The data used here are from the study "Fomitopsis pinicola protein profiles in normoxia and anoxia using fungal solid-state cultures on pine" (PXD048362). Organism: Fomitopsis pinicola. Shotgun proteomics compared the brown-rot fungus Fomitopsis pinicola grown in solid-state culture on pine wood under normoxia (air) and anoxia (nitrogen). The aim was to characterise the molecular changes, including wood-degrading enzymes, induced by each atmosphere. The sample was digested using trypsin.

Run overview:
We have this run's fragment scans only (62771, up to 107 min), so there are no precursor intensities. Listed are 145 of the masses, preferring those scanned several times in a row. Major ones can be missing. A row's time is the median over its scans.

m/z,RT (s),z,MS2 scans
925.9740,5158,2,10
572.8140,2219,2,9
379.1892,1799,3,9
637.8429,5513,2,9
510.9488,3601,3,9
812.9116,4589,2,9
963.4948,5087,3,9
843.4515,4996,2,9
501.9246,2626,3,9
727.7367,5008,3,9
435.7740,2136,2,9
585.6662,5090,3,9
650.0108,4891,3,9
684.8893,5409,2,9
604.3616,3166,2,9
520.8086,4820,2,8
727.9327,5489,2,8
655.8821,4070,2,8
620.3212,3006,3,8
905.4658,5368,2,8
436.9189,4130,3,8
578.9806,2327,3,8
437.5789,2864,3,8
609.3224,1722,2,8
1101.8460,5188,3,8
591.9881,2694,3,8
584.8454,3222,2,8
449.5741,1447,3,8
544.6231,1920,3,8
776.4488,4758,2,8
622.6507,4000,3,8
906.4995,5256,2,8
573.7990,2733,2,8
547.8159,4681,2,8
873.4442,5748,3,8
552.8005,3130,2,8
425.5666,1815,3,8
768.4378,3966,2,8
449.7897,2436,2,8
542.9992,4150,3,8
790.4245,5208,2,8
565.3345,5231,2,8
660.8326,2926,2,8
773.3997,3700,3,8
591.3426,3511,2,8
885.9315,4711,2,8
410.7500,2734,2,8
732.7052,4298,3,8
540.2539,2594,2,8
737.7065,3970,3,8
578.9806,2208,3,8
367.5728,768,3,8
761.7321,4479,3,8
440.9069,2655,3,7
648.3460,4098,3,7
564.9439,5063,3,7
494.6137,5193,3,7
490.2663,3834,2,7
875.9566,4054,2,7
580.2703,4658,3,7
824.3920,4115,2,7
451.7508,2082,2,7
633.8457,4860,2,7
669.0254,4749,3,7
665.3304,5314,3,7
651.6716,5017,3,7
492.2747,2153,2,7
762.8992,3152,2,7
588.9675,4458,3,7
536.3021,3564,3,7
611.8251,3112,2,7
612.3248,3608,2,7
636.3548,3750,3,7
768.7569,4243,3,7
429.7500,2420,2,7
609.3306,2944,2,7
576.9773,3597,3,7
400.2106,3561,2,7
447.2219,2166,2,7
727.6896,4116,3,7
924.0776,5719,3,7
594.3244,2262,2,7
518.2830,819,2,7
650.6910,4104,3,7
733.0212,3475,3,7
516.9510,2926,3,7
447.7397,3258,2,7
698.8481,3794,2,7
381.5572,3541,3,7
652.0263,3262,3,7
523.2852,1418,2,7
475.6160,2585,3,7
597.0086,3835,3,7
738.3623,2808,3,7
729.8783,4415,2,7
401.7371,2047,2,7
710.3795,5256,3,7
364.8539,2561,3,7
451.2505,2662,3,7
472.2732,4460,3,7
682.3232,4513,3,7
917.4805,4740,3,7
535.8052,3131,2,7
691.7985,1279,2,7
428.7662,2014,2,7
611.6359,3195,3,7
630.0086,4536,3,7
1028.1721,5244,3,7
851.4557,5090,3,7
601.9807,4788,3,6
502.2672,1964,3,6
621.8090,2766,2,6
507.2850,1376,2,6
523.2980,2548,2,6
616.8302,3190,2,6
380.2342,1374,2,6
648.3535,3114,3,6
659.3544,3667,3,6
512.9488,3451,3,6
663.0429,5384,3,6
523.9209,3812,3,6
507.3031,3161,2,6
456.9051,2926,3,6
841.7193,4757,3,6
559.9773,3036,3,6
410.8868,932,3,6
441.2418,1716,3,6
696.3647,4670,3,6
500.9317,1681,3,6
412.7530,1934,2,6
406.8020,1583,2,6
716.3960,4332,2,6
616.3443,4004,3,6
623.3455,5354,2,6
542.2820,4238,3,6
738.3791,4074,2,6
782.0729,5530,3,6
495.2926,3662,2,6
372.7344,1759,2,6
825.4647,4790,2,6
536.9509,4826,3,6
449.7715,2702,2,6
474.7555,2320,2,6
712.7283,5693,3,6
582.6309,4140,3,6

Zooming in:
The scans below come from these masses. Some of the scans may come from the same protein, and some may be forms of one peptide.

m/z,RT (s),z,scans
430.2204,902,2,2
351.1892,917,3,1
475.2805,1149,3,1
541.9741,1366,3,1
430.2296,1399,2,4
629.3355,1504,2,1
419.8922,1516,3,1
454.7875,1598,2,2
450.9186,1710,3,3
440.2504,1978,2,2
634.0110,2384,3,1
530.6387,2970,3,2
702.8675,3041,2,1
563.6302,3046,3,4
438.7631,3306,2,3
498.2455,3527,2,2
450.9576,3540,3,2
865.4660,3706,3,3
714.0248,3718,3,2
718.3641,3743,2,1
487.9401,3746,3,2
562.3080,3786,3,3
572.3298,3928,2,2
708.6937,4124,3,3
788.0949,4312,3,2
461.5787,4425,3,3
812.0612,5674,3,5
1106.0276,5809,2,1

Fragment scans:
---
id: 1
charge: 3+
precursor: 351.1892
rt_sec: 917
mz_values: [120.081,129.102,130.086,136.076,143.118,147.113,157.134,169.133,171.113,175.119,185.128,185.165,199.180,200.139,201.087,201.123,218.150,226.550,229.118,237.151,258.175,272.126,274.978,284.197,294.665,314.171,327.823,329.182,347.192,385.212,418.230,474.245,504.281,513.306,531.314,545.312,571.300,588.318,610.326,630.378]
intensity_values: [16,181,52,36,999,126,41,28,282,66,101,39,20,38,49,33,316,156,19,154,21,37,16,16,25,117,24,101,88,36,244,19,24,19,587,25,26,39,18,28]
Candidate: no confident match

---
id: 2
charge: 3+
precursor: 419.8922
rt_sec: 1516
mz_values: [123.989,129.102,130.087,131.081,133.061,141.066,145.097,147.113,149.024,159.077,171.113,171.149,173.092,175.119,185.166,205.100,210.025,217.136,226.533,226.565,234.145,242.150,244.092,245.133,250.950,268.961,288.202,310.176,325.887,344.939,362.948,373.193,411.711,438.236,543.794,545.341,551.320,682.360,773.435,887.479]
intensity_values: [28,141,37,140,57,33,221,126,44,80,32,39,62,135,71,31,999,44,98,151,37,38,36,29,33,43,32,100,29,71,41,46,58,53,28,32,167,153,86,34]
Candidate: TAPTNPMKELR, 99%
Protein: 60S ribosomal protein L11 (FOMPIDRAFT_1159520, S8FXH3, Fomitopsis schrenkii)
Fragment assignments: a_2 at 145.097 | b_2 at 173.092 | y_1 at 175.119 | a_3 at 242.150 | y_2 at 288.202 | y_4 at 545.341 | y_6 at 773.435 | y_7 at 887.479

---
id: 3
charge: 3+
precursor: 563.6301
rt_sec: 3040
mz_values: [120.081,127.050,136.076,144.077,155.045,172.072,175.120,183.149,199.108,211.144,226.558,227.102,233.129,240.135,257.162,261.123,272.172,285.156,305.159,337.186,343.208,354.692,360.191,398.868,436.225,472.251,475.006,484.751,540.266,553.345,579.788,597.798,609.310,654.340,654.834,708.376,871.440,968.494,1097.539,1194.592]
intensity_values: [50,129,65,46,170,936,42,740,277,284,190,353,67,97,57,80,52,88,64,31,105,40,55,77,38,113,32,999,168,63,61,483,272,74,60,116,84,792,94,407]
Candidate: GNLPLPEPYVHEAPR, 99%
Protein: 60S ribosomal protein L13 (FOMPIDRAFT_1028210, S8EI22, Fomitopsis schrenkii)
Fragment assignments: imm Y at 136.076 | a_2 at 144.077 | b_2-17 at 155.045 | b_2 at 172.072 | y_1 at 175.120 | int LP-28 at 183.149 | int PE-28 at 199.108 | int LP at 211.144 | int PE at 227.102 | int PY-28 at 233.129 | a_3 at 257.162 | int PY at 261.123 | y_2 at 272.172 | b_3 at 285.156 | y_5^2 at 305.159 | y_3 at 343.208 | y_6^2 at 354.692 | int PYV at 360.191 | y_7^2 at 436.225 | y_4 at 472.251 | y_8^2 at 484.751 | y_9-18^2 at 540.266 | y_10^2 at 597.798 | y_5 at 609.310 | y_11^2 at 654.340 | y_6 at 708.376 | y_7 at 871.440 | y_8 at 968.494 | y_9 at 1097.539 | y_10 at 1194.592

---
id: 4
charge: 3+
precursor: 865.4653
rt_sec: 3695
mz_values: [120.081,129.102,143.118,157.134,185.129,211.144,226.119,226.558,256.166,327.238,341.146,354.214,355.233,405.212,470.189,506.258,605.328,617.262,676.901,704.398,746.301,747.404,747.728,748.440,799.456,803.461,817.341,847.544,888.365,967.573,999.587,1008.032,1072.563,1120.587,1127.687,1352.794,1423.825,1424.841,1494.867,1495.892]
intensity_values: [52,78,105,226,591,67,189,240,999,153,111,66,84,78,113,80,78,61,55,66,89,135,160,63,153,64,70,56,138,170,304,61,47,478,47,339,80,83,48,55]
Candidate: ALAVPQDEFEAAPQKPVVVVTGGSGK, 99%
Protein: NAD-binding protein (FOMPIDRAFT_50484, S8F9A1, Fomitopsis schrenkii)
Fragment assignments: imm F at 120.081 | y_1-18 at 129.102 | a_2 at 157.134 | b_2 at 185.129 | int PQ at 226.119 | b_3 at 256.166 | a_4 at 327.238 | int PQD at 341.146 | int PQK at 354.214 | b_4 at 355.233 | y_5 at 405.212 | int PQDE at 470.189 | y_6 at 506.258 | y_7 at 605.328 | int PQDEF at 617.262 | y_14^2 at 676.901 | y_8 at 704.398 | int PQDEFE at 746.301 | y_9 at 803.461 | y_11 at 999.587 | y_20^2 at 1008.032 | y_22^2 at 1120.587 | y_12 at 1127.687 | y_14 at 1352.794 | y_15 at 1423.825 | y_16 at 1494.867

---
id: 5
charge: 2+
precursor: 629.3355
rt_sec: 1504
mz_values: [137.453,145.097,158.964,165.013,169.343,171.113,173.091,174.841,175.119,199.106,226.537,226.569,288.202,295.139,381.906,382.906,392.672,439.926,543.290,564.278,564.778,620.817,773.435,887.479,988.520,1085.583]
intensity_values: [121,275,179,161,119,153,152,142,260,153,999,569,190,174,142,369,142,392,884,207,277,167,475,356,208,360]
Same neutral mass as scan 2, at another charge and at about the same time. Shared peaks include that scan's b_2, y_1, y_2, y_6 and y_7.
Candidate: TAPTNPMKELR, 99%
Protein: 60S ribosomal protein L11 (FOMPIDRAFT_1159520, S8FXH3, Fomitopsis schrenkii)
Fragment assignments: a_2 at 145.097 | int PT-28 at 171.113 | b_2 at 173.091 | y_1 at 175.119 | int PT at 199.106 | y_2 at 288.202 | y_9^2 at 543.290 | b_6-18 at 564.278 | p-17^2 at 620.817 | y_6 at 773.435 | y_7 at 887.479 | y_8 at 988.520 | y_9 at 1085.583

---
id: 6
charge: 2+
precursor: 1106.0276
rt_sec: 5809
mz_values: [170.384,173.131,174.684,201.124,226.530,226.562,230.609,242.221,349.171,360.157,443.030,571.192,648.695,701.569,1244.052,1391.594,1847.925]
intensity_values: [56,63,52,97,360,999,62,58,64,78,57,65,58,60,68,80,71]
Candidate: TVLMDLFAEAGNTDVEGVDSK, 60%; none of these, 40%
Protein: Hydroxymethylglutaryl-CoA synthase (FOMPIDRAFT_1022626, S8EIB0, Fomitopsis schrenkii), if the peptide is right
Fragment assignments: a_2 at 173.131 | b_2 at 201.124 | y_3 at 349.171

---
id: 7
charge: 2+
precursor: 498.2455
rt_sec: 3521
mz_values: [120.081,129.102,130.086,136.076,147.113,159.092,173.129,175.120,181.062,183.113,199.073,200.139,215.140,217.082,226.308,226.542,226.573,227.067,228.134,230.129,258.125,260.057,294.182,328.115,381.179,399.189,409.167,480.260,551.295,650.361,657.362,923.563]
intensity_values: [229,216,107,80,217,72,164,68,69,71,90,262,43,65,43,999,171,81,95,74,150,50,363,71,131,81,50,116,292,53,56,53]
Candidate: EDTVAWFK, 99%
Protein: 60S ribosomal protein L11 (FOMPIDRAFT_1159520, S8FXH3, Fomitopsis schrenkii)
Fragment assignments: imm F at 120.081 | y_1-18 at 129.102 | y_1-17 at 130.086 | y_1 at 147.113 | imm W at 159.092 | a_2 at 217.082 | b_2-18 at 227.067 | y_2 at 294.182 | b_3-18 at 328.115 | y_3 at 480.260 | y_4 at 551.295 | y_5 at 650.361

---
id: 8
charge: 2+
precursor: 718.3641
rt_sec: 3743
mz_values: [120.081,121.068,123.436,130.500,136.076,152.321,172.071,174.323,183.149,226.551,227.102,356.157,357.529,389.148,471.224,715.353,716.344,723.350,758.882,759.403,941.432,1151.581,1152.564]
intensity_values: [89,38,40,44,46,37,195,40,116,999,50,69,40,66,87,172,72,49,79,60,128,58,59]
Compared with scan 3, this peptide measures about 253.15 Da lighter. The peaks in common include scan 3's b_2. Shifted by that mass, divided by the ion's charge: scan 3's y_5 to 356.157 (y_3 here), y_8 to 715.353 (y_6 here), y_10 to 941.432 (y_8 here), y_10^2 to 471.224 (y_8^2 here).
Candidate: GNLPLPEPYVHEA, 90%
Protein: 60S ribosomal protein L13 (FOMPIDRAFT_1028210, S8EI22, Fomitopsis schrenkii)
Fragment assignments: imm Y at 136.076 | b_2 at 172.071 | y_3 at 356.157 | y_8^2 at 471.224 | y_6 at 715.353 | int PEPYVH at 723.350 | y_8 at 941.432 | y_10 at 1151.581

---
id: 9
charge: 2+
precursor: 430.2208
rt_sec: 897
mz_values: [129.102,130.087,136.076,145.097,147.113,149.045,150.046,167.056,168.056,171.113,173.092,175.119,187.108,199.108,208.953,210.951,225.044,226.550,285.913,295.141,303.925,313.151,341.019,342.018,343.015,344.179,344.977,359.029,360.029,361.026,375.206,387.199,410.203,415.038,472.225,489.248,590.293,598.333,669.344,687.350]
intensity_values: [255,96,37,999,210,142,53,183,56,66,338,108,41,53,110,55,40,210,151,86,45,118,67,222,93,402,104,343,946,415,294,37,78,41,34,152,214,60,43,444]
Compared with scan 2, the neutral mass is about 398.23 Da lighter. The peaks in common include scan 2's b_2. Shifted by that mass: scan 2's y_4 to 147.113 (y_1 here), y_6 to 375.206 (y_3 here), y_7 to 489.248 (y_4 here).
Candidate: TAPTNPMK, 99%
Protein: 60S ribosomal protein L11 (FOMPIDRAFT_1159520, S8FXH3, Fomitopsis schrenkii)
Fragment assignments: y_1-18 at 129.102 | y_1-17 at 130.087 | a_2 at 145.097 | y_1 at 147.113 | int PT-28 at 171.113 | b_2 at 173.092 | int PT at 199.108 | int PTN-18 at 295.141 | int PTN at 313.151 | y_6^2 at 344.179 | y_3 at 375.206 | int PTNP at 410.203 | y_4-17 at 472.225 | y_4 at 489.248 | y_5 at 590.293 | y_6-18 at 669.344 | y_6 at 687.350

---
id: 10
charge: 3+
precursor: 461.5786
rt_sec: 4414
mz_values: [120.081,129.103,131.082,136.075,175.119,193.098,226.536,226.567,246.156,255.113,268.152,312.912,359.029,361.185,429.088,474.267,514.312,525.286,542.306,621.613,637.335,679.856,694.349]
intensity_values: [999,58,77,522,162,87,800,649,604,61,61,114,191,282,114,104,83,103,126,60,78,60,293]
Candidate: KWNLFGYIDAR, 99%
Protein: NAD-binding protein (FOMPIDRAFT_50484, S8F9A1, Fomitopsis schrenkii)
Fragment assignments: imm F at 120.081 | imm Y at 136.075 | y_1 at 175.119 | y_2 at 246.156 | y_3 at 361.185 | y_4 at 474.267 | a_4 at 514.312 | b_4-17 at 525.286 | b_4 at 542.306 | y_5 at 637.335 | y_6 at 694.349

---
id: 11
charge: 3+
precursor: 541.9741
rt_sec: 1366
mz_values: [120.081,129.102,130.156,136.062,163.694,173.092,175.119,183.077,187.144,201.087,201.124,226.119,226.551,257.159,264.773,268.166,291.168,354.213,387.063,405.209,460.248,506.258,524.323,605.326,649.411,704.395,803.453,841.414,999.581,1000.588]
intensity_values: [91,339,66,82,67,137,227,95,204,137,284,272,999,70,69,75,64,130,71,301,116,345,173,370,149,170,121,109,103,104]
Relative to scan 4, the neutral mass is about 970.47 Da lighter. Shared peaks include scan 4's y_5, y_6, y_7, y_8, y_9 and y_11.
Candidate: EAAPQKPVVVVTGGSGK, 99%
Protein: NAD-binding protein (FOMPIDRAFT_50484, S8F9A1, Fomitopsis schrenkii)
Fragment assignments: y_1-18 at 129.102 | a_2 at 173.092 | b_2-18 at 183.077 | b_2 at 201.087 | y_3 at 291.168 | int PQK at 354.213 | y_5 at 405.209 | y_6 at 506.258 | y_7 at 605.326 | y_8 at 704.395 | y_9 at 803.453 | y_11 at 999.581 | y_11 M+1 at 1000.588

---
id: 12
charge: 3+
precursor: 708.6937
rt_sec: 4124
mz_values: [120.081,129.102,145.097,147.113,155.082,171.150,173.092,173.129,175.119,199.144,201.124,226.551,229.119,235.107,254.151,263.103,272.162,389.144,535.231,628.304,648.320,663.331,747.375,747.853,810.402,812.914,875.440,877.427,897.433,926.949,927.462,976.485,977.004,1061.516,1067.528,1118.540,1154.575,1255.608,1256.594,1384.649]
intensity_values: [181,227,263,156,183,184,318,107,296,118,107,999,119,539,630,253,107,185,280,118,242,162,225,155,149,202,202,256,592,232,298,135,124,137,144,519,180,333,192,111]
Candidate: ATVVELQQHGWQVINMDR, 99%
Protein: NAD-binding protein (FOMPIDRAFT_50484, S8F9A1, Fomitopsis schrenkii)
Fragment assignments: a_2 at 145.097 | b_2-18 at 155.082 | int VV-28 at 171.150 | b_2 at 173.092 | int TV-28 at 173.129 | y_1 at 175.119 | int VV at 199.144 | int TV at 201.124 | int VE at 229.119 | b_3-18 at 254.151 | b_3 at 272.162 | y_4 at 535.231 | y_10^2 at 628.304 | y_5 at 648.320 | y_6 at 747.375 | y_12-17^2 at 747.853 | y_13^2 at 812.914 | y_7 at 875.440 | y_14^2 at 877.427 | y_15^2 at 926.949 | y_16^2 at 976.485 | y_8 at 1061.516 | y_9 at 1118.540 | y_10 at 1255.608

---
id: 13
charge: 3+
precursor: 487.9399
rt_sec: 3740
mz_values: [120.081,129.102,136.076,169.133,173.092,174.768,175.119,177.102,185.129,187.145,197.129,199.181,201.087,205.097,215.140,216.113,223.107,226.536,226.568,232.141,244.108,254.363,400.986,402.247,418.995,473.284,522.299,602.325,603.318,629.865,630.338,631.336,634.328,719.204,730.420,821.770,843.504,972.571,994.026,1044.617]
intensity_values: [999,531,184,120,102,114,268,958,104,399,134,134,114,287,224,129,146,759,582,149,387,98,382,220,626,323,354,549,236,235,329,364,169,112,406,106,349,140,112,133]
Candidate: GFTLAELKEAGIGR, 99%
Protein: 60S ribosomal protein L13 (FOMPIDRAFT_1028210, S8EI22, Fomitopsis schrenkii)
Fragment assignments: imm F at 120.081 | int AE-28 at 173.092 | y_1 at 175.119 | a_2 at 177.102 | int LA at 185.129 | int TL-28 at 187.145 | int TL-18 at 197.129 | int AE at 201.087 | b_2 at 205.097 | int TL at 215.140 | y_2 at 232.141 | y_4 at 402.247 | y_5 at 473.284 | y_10^2 at 522.299 | y_6 at 602.325 | y_7 at 730.420 | y_8 at 843.504

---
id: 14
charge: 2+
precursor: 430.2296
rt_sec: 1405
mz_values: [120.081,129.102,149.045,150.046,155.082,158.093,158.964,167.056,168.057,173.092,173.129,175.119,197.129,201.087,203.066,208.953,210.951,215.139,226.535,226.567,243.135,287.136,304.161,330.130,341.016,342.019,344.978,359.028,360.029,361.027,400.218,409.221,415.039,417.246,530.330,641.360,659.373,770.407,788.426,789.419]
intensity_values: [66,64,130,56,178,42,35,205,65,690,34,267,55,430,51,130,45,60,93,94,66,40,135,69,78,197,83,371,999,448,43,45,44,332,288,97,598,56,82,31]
Candidate: AEEILER, 95%
Protein: 60S ribosomal protein L11 (FOMPIDRAFT_1159520, S8FXH3, Fomitopsis schrenkii)
Fragment assignments: y_1-17 at 158.093 | a_2 at 173.092 | y_1 at 175.119 | b_2 at 201.087 | int EI-28 at 215.139 | int EI at 243.135 | y_2-17 at 287.136 | y_2 at 304.161 | b_3 at 330.130 | y_3-17 at 400.218 | y_3 at 417.246 | y_4 at 530.330 | y_5-18 at 641.360 | y_5 at 659.373 | y_6-18 at 770.407

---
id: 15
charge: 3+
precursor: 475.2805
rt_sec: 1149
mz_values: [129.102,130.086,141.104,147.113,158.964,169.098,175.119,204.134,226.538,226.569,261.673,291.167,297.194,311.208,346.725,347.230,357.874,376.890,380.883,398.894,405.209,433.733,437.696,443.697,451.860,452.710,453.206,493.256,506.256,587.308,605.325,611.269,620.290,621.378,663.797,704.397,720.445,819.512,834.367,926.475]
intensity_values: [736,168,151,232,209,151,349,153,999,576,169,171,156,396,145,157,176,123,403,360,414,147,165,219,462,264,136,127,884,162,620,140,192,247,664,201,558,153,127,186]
Compared with scan 11, the neutral mass is about 200.08 Da lighter. Shared peaks include that scan's y_3, y_5, y_6, y_7 and y_8.
Candidate: APQKPVVVVTGGSGK, 99%
Protein: NAD-binding protein (FOMPIDRAFT_50484, S8F9A1, Fomitopsis schrenkii)
Fragment assignments: y_1-18 at 129.102 | y_1-17 at 130.086 | a_2 at 141.104 | y_1 at 147.113 | b_2 at 169.098 | y_2 at 204.134 | y_3 at 291.167 | y_5 at 405.209 | y_6 at 506.256 | y_7-18 at 587.308 | y_7 at 605.325 | b_6 at 621.378 | y_8 at 704.397 | b_7 at 720.445 | b_8 at 819.512

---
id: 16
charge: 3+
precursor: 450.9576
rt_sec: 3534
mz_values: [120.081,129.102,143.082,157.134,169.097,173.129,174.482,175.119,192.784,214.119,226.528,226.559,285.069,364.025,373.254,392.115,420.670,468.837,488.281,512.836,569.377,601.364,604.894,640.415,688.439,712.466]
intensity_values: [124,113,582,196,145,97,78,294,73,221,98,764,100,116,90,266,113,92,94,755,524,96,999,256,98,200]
Candidate: AAALGVRPLTLLR, 99%
Protein: 60S ribosomal protein L13 (FOMPIDRAFT_1028210, S8EI22, Fomitopsis schrenkii)
Fragment assignments: b_2 at 143.082 | y_1 at 175.119 | b_3 at 214.119 | y_9^2 at 512.836 | y_10^2 at 569.377 | y_11^2 at 604.894 | y_12^2 at 640.415 | y_6 at 712.466

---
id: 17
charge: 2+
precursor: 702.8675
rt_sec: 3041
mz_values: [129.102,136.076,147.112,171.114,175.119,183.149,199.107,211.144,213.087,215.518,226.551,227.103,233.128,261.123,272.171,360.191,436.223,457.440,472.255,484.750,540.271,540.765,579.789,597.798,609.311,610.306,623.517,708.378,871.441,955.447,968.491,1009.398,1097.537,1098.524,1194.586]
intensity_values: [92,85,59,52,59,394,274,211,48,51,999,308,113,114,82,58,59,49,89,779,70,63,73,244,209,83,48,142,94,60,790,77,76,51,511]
Relative to scan 3, the neutral mass is about 284.15 Da lighter. The peaks in common include scan 3's y_6, y_7, y_7^2, y_8, y_8^2, y_9, y_10 and y_10^2.
Candidate: PLPEPYVHEAPR, 99%
Protein: 60S ribosomal protein L13 (FOMPIDRAFT_1028210, S8EI22, Fomitopsis schrenkii)
Fragment assignments: imm Y at 136.076 | y_1 at 175.119 | a_2 at 183.149 | int PE-28 at 199.107 | b_2 at 211.144 | int PE at 227.103 | int PY-28 at 233.128 | int PY at 261.123 | y_2 at 272.171 | int PYV at 360.191 | y_7^2 at 436.223 | y_4 at 472.255 | y_8^2 at 484.750 | y_9-18^2 at 540.271 | y_10^2 at 597.798 | y_5 at 609.311 | y_6 at 708.378 | y_7 at 871.441 | y_8 at 968.491 | y_9 at 1097.537 | y_10 at 1194.586

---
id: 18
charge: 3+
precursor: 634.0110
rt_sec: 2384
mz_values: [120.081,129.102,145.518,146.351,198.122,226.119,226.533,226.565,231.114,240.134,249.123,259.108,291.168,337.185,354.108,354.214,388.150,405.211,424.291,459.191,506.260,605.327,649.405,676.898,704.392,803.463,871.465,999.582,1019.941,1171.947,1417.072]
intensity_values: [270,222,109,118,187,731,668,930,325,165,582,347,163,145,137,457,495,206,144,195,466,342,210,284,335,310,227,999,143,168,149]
Against scan 11, this peptide measures about 276.11 Da heavier. Recurring here: scan 11's y_3, y_5, y_6, y_7, y_8, y_9 and y_11.
Candidate: EFEAAPQKPVVVVTGGSGK, 90%
Protein: NAD-binding protein (FOMPIDRAFT_50484, S8F9A1, Fomitopsis schrenkii)
Fragment assignments: imm F at 120.081 | y_1-18 at 129.102 | int PQ-28 at 198.122 | int PQ at 226.119 | int AAP at 240.134 | a_2 at 249.123 | b_2-18 at 259.108 | y_3 at 291.168 | int PQK at 354.214 | b_3-18 at 388.150 | y_5 at 405.211 | int KPVV at 424.291 | b_4-18 at 459.191 | y_6 at 506.260 | y_7 at 605.327 | int PQKPVV at 649.405 | y_14^2 at 676.898 | y_8 at 704.392 | y_9 at 803.463 | y_11 at 999.582

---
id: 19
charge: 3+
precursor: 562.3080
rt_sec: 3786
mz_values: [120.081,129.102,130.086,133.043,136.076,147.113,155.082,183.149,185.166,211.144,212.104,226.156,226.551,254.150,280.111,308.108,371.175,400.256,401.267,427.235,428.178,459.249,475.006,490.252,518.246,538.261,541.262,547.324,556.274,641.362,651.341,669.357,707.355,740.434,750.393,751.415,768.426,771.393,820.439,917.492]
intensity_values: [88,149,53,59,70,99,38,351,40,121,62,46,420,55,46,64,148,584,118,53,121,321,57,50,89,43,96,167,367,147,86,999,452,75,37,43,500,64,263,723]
Candidate: KPNSEIVPLC[+57.0215]FPGVK, 99%
Protein: NAD-binding protein (FOMPIDRAFT_50484, S8F9A1, Fomitopsis schrenkii)
Fragment assignments: imm F at 120.081 | y_1-18 at 129.102 | y_1-17 at 130.086 | imm C(cam) at 133.043 | y_1 at 147.113 | int PG at 155.082 | int PL-28 at 183.149 | int PL at 211.144 | int PN at 212.104 | b_2 at 226.156 | int PGV at 254.150 | int C[+57.0215]F-28 at 280.111 | int C[+57.0215]F at 308.108 | int PLC[+57.0215] at 371.175 | y_4 at 400.256 | int PNSE at 428.178 | y_8^2 at 459.249 | int PLC[+57.0215]F at 518.246 | b_5-18 at 538.261 | int PNSEI at 541.262 | y_5 at 547.324 | b_5 at 556.274 | a_6 at 641.362 | b_6-18 at 651.341 | b_6 at 669.357 | y_6 at 707.355 | a_7 at 740.434 | b_7 at 768.426 | y_7 at 820.439 | y_8 at 917.492

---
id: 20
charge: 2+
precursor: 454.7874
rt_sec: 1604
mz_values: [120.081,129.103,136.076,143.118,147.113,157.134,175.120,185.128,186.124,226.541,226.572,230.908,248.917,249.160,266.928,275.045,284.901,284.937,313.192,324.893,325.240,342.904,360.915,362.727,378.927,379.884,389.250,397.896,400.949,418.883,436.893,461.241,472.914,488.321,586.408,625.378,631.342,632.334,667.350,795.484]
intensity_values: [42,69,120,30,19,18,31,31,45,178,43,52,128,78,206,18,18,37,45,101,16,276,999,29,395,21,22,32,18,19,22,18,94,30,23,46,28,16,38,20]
Candidate: IAVHVTIR, 90%
Protein: 60S ribosomal protein L11 (FOMPIDRAFT_1159520, S8FXH3, Fomitopsis schrenkii)
Fragment assignments: a_2 at 157.134 | y_1 at 175.120 | b_2 at 185.128 | y_5^2 at 313.192 | y_6^2 at 362.727 | y_3 at 389.250 | y_4 at 488.321 | y_5 at 625.378 | y_7 at 795.484

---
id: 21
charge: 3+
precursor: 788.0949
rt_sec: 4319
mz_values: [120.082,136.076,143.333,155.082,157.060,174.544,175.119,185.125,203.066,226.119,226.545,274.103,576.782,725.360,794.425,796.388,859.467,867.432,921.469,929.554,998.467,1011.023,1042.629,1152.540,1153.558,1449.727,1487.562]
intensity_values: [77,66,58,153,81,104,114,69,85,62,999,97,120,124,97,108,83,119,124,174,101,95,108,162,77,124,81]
Candidate: APVAVVHLAALPAPGMAASSTQFR, 90%
Protein: NAD-binding protein (FOMPIDRAFT_50484, S8F9A1, Fomitopsis schrenkii)
Fragment assignments: imm F at 120.082 | y_1 at 175.119 | int APG at 226.119 | y_11^2 at 576.782 | y_6 at 725.360 | y_7 at 796.388 | y_8 at 867.432 | b_10 at 929.554 | y_9 at 998.467 | b_11 at 1042.629 | y_11 at 1152.540

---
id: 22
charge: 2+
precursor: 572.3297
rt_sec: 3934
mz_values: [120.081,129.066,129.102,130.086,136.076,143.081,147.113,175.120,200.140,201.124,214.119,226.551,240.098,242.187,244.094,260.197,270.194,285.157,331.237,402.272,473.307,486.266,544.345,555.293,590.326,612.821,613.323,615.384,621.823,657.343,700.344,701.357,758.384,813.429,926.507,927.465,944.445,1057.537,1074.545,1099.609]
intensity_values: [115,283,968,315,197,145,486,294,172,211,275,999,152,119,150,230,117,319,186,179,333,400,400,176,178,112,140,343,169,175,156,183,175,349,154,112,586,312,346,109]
Candidate: [-17.0265]-QRFDGIILAK, 90%
Protein: 60S ribosomal protein L11 (FOMPIDRAFT_1159520, S8FXH3, Fomitopsis schrenkii)
Fragment assignments: imm F at 120.081 | y_1-18 at 129.102 | y_1-17 at 130.086 | y_1 at 147.113 | y_2-18 at 200.140 | y_2-17 at 201.124 | y_3 at 331.237 | b_6 at 700.344 | b_7 at 813.429 | b_8 at 926.507

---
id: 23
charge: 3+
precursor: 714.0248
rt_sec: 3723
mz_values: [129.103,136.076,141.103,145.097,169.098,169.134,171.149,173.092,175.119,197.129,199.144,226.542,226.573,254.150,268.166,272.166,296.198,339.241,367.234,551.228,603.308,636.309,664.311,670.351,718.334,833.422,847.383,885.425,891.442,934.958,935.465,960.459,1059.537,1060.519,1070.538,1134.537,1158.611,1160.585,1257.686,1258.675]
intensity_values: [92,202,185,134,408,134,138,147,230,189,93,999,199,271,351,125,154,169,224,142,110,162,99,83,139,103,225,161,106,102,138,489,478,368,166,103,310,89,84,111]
Against scan 12, the neutral mass is about 15.99 Da heavier. Recurring here: that scan's b_2 and y_1. Shifted by that mass, divided by the ion's charge: scan 12's y_4 to 551.228, y_5 to 664.311, y_7 to 891.442, y_9 to 1134.537, y_10^2 to 636.309.
Candidate: ATVVELQQHGWQVINM[+15.9949]DR, 99%
Protein: NAD-binding protein (FOMPIDRAFT_50484, S8F9A1, Fomitopsis schrenkii)
Fragment assignments: a_2 at 145.097 | b_2 at 173.092 | y_1 at 175.119 | b_3-18 at 254.150 | y_4 at 551.228 | y_10^2 at 636.309 | y_5 at 664.311 | y_14^2 at 885.425 | y_7 at 891.442 | y_15^2 at 934.958 | y_15^2 M+1 at 935.465 | p^2 at 1070.538 | y_9 at 1134.537
Probably co-isolated: APVVVLEDADIER (2+, m/z 713.38): b_2 at 169.098 | b_3 at 268.166 | b_4 at 367.234 | y_5 at 603.308 | y_6 at 718.334 | y_7 at 847.383 | y_9 at 1059.537

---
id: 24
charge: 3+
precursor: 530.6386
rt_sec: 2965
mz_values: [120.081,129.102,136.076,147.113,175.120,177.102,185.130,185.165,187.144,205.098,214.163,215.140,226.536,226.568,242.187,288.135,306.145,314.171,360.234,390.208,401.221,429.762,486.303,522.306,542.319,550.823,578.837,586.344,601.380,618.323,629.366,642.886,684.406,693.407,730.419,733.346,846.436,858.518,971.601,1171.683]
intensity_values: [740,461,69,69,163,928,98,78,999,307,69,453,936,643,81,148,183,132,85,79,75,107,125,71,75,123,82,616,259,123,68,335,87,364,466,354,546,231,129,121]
Compared with scan 13, the neutral mass is about 128.10 Da heavier. The peaks in common include scan 13's b_2. Moved by the same mass: scan 13's y_2 to 360.234 (y_3 here), y_5 to 601.380 (y_6 here), y_6 to 730.419 (y_7 here), y_7 to 858.518 (y_8 here), y_8 to 971.601 (y_9 here).
Candidate: GFTLAELKEAGIGRK, 99%
Protein: 60S ribosomal protein L13 (FOMPIDRAFT_1028210, S8EI22, Fomitopsis schrenkii)
Fragment assignments: imm F at 120.081 | y_1-18 at 129.102 | y_1 at 147.113 | a_2 at 177.102 | int LA at 185.130 | b_2 at 205.098 | int LK at 242.187 | b_3-18 at 288.135 | b_3 at 306.145 | int LAE at 314.171 | y_3 at 360.234 | b_4-18 at 401.221 | y_8^2 at 429.762 | y_9^2 at 486.303 | y_10^2 at 550.823 | y_11^2 at 586.344 | y_6 at 601.380 | y_12^2 at 642.886 | y_13-18^2 at 684.406 | y_13^2 at 693.407 | y_7 at 730.419 | y_8 at 858.518 | y_9 at 971.601 | y_11 at 1171.683
Probably co-isolated: TLLDIDNTR (2+, m/z 530.79): y_1 at 175.120 | b_2 at 215.140 | y_3 at 390.208 | y_5 at 618.323 | y_6 at 733.346 | y_7 at 846.436

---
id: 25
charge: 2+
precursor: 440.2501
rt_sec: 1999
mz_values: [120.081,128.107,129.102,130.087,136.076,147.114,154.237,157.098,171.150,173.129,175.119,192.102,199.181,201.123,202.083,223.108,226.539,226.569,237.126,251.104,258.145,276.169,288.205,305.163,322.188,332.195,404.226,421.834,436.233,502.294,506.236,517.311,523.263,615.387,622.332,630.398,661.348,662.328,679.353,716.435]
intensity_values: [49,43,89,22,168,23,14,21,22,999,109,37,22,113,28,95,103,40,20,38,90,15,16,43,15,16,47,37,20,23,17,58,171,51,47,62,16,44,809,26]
Candidate: YTIGLGQK, 90%
Protein: Hydroxymethylglutaryl-CoA synthase (FOMPIDRAFT_1022626, S8EIB0, Fomitopsis schrenkii)
Fragment assignments: y_1-18 at 129.102 | y_1-17 at 130.087 | imm Y at 136.076 | y_1 at 147.114 | a_2 at 237.126 | y_2-17 at 258.145 | y_3 at 332.195 | y_6 at 615.387 | y_7 at 716.435
Probably co-isolated: SIGVSNFR (2+, m/z 440.24): y_1 at 175.119 | b_2 at 201.123 | y_2 at 322.188 | y_3 at 436.233 | y_4 at 523.263 | y_5 at 622.332 | y_6 at 679.353

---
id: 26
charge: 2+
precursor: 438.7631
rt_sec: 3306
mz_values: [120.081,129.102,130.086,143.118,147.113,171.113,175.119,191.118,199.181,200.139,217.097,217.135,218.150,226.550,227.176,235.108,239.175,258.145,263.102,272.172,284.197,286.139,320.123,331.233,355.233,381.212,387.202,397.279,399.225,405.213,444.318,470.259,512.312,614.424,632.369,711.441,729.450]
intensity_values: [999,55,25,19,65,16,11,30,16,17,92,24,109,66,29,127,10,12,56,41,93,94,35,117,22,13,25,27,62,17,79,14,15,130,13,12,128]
Candidate: FDGIILAK, 99%
Protein: 60S ribosomal protein L11 (FOMPIDRAFT_1159520, S8FXH3, Fomitopsis schrenkii)
Fragment assignments: imm F at 120.081 | y_1-18 at 129.102 | y_1-17 at 130.086 | int GI-28 at 143.118 | y_1 at 147.113 | int GI at 171.113 | int II-28 at 199.181 | y_2-18 at 200.139 | y_2 at 218.150 | int II at 227.176 | a_2 at 235.108 | b_2 at 263.102 | int GII at 284.197 | int DGI at 286.139 | b_3 at 320.123 | y_3 at 331.233 | int GIIL at 397.279 | int DGII at 399.225 | y_4 at 444.318 | y_6 at 614.424 | y_7-18 at 711.441 | y_7 at 729.450

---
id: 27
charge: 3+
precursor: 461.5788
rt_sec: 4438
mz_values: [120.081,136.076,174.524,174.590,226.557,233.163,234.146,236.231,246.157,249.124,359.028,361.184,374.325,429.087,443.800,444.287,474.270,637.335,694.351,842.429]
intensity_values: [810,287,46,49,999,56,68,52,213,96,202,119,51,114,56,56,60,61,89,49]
The same precursor as scan 10 and at about the same time. Shared peaks include scan 10's y_2, y_3, y_4, y_5 and y_6.
Candidate: KWNLFGYIDAR, 99%
Protein: NAD-binding protein (FOMPIDRAFT_50484, S8F9A1, Fomitopsis schrenkii)
Fragment assignments: imm F at 120.081 | imm Y at 136.076 | y_2 at 246.157 | y_3 at 361.184 | y_4 at 474.270 | y_5 at 637.335 | y_6 at 694.351

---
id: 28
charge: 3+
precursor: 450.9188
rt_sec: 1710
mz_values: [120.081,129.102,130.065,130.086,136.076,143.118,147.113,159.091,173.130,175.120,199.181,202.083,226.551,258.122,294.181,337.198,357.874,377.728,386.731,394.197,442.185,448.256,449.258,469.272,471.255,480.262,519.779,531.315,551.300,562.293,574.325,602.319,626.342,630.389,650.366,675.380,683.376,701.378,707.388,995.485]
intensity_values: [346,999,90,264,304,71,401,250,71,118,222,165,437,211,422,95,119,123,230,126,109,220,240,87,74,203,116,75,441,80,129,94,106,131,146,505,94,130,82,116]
Compared with scan 7, this peptide measures about 355.26 Da heavier. Shared peaks include scan 7's y_1, y_2, y_3, y_4 and y_5.
Candidate: VKKEDTVAWFK, 99%
Protein: 60S ribosomal protein L11 (FOMPIDRAFT_1159520, S8FXH3, Fomitopsis schrenkii)
Fragment assignments: imm F at 120.081 | y_1-18 at 129.102 | y_1-17 at 130.086 | y_1 at 147.113 | imm W at 159.091 | y_2 at 294.181 | y_3 at 480.262 | y_4 at 551.300 | y_9^2 at 562.293 | y_10^2 at 626.342 | y_5 at 650.366 | b_6-18 at 683.376 | b_6 at 701.378 | y_8 at 995.485

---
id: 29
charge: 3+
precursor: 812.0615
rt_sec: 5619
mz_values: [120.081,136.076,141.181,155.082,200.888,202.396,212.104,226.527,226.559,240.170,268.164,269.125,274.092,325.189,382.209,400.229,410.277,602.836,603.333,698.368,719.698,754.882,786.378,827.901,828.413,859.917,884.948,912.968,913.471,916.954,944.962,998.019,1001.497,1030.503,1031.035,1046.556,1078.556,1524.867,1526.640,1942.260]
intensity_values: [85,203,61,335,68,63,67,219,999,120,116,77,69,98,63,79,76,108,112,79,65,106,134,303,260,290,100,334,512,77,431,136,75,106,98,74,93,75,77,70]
Candidate: YDPGIGIFGMDFYVVM[+15.9949]GRPGAR, 45%; YDPGIGIFGM[+15.9949]DFYVVMGRPGAR, 45%
The peaks do not settle the modification site.
Protein: 60S ribosomal protein L11 (FOMPIDRAFT_1159520, S8FXH3, Fomitopsis schrenkii)
Fragment assignments (first sequence): imm F at 120.081 | imm Y at 136.076 | int PGI at 268.164 | int PGIG at 325.189 | y_4 at 400.229 | y_14^2 at 786.378 | y_15^2 at 859.917 | y_17-64^2 at 912.968 | y_17-64^2 M+1 at 913.471 | y_17^2 at 944.962 | y_18^2 at 1001.497 | y_20^2 at 1078.556

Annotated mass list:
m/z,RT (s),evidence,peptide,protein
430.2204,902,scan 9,TAPTNPMK,60S ribosomal protein L11 (S8FXH3)
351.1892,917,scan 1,unlabelled,-
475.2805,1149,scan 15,APQKPVVVVTGGSGK,NAD-binding protein (S8F9A1)
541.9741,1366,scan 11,EAAPQKPVVVVTGGSGK,NAD-binding protein (S8F9A1)
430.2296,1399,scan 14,AEEILER,60S ribosomal protein L11 (S8FXH3)
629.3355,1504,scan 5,TAPTNPMKELR,60S ribosomal protein L11 (S8FXH3)
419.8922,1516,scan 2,TAPTNPMKELR,60S ribosomal protein L11 (S8FXH3)
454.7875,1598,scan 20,IAVHVTIR,60S ribosomal protein L11 (S8FXH3)
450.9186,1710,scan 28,VKKEDTVAWFK,60S ribosomal protein L11 (S8FXH3)
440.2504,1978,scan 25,YTIGLGQK,Hydroxymethylglutaryl-CoA synthase (S8EIB0)
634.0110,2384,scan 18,EFEAAPQKPVVVVTGGSGK,NAD-binding protein (S8F9A1)
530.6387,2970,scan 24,GFTLAELKEAGIGRK,60S ribosomal protein L13 (S8EI22)
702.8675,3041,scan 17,PLPEPYVHEAPR,60S ribosomal protein L13 (S8EI22)
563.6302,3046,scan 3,GNLPLPEPYVHEAPR,60S ribosomal protein L13 (S8EI22)
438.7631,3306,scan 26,FDGIILAK,60S ribosomal protein L11 (S8FXH3)
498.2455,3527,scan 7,EDTVAWFK,60S ribosomal protein L11 (S8FXH3)
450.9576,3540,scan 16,AAALGVRPLTLLR,60S ribosomal protein L13 (S8EI22)
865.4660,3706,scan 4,ALAVPQDEFEAAPQKPVVVVTGGSGK,NAD-binding protein (S8F9A1)
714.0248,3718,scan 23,ATVVELQQHGWQVINM[+15.9949]DR,NAD-binding protein (S8F9A1)
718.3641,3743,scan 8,GNLPLPEPYVHEA,60S ribosomal protein L13 (S8EI22)
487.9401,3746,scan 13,GFTLAELKEAGIGR,60S ribosomal protein L13 (S8EI22)
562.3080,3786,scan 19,KPNSEIVPLC[+57.0215]FPGVK,NAD-binding protein (S8F9A1)
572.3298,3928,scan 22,[-17.0265]-QRFDGIILAK,60S ribosomal protein L11 (S8FXH3)
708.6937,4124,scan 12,ATVVELQQHGWQVINMDR,NAD-binding protein (S8F9A1)
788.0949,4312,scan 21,APVAVVHLAALPAPGMAASSTQFR,NAD-binding protein (S8F9A1)
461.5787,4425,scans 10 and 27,KWNLFGYIDAR,NAD-binding protein (S8F9A1)
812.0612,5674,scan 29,YDPGIGIFGMDFYVVM[+15.9949]GRPGAR (site uncertain),60S ribosomal protein L11 (S8FXH3)
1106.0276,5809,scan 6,TVLMDLFAEAGNTDVEGVDSK (uncertain),"Hydroxymethylglutaryl-CoA synthase (S8EIB0), if the peptide is right"

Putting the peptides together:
- Scans 2, 5, 7, 9, 14, 20, 22, 26, 28 and 29: 9 peptides of 60S ribosomal protein L11 (FOMPIDRAFT_1159520, S8FXH3, Fomitopsis schrenkii). These scans cover residues 6-16, 68-75, 79-85, 119-140 and 157-177 of its 177 residues.
- Scans 3, 8, 13, 16, 17 and 24: 6 peptides of 60S ribosomal protein L13 (FOMPIDRAFT_1028210, S8EI22, Fomitopsis schrenkii). These scans cover residues 43-55, 74-88 and 150-164 of its 208 residues.
- Scans 4, 10, 11, 12, 15, 18, 19, 21, 23 and 27: 8 peptides of NAD-binding protein (FOMPIDRAFT_50484, S8F9A1, Fomitopsis schrenkii). These scans cover residues 12-37, 41-58, 95-118, 225-235 and 266-280 of its 310 residues.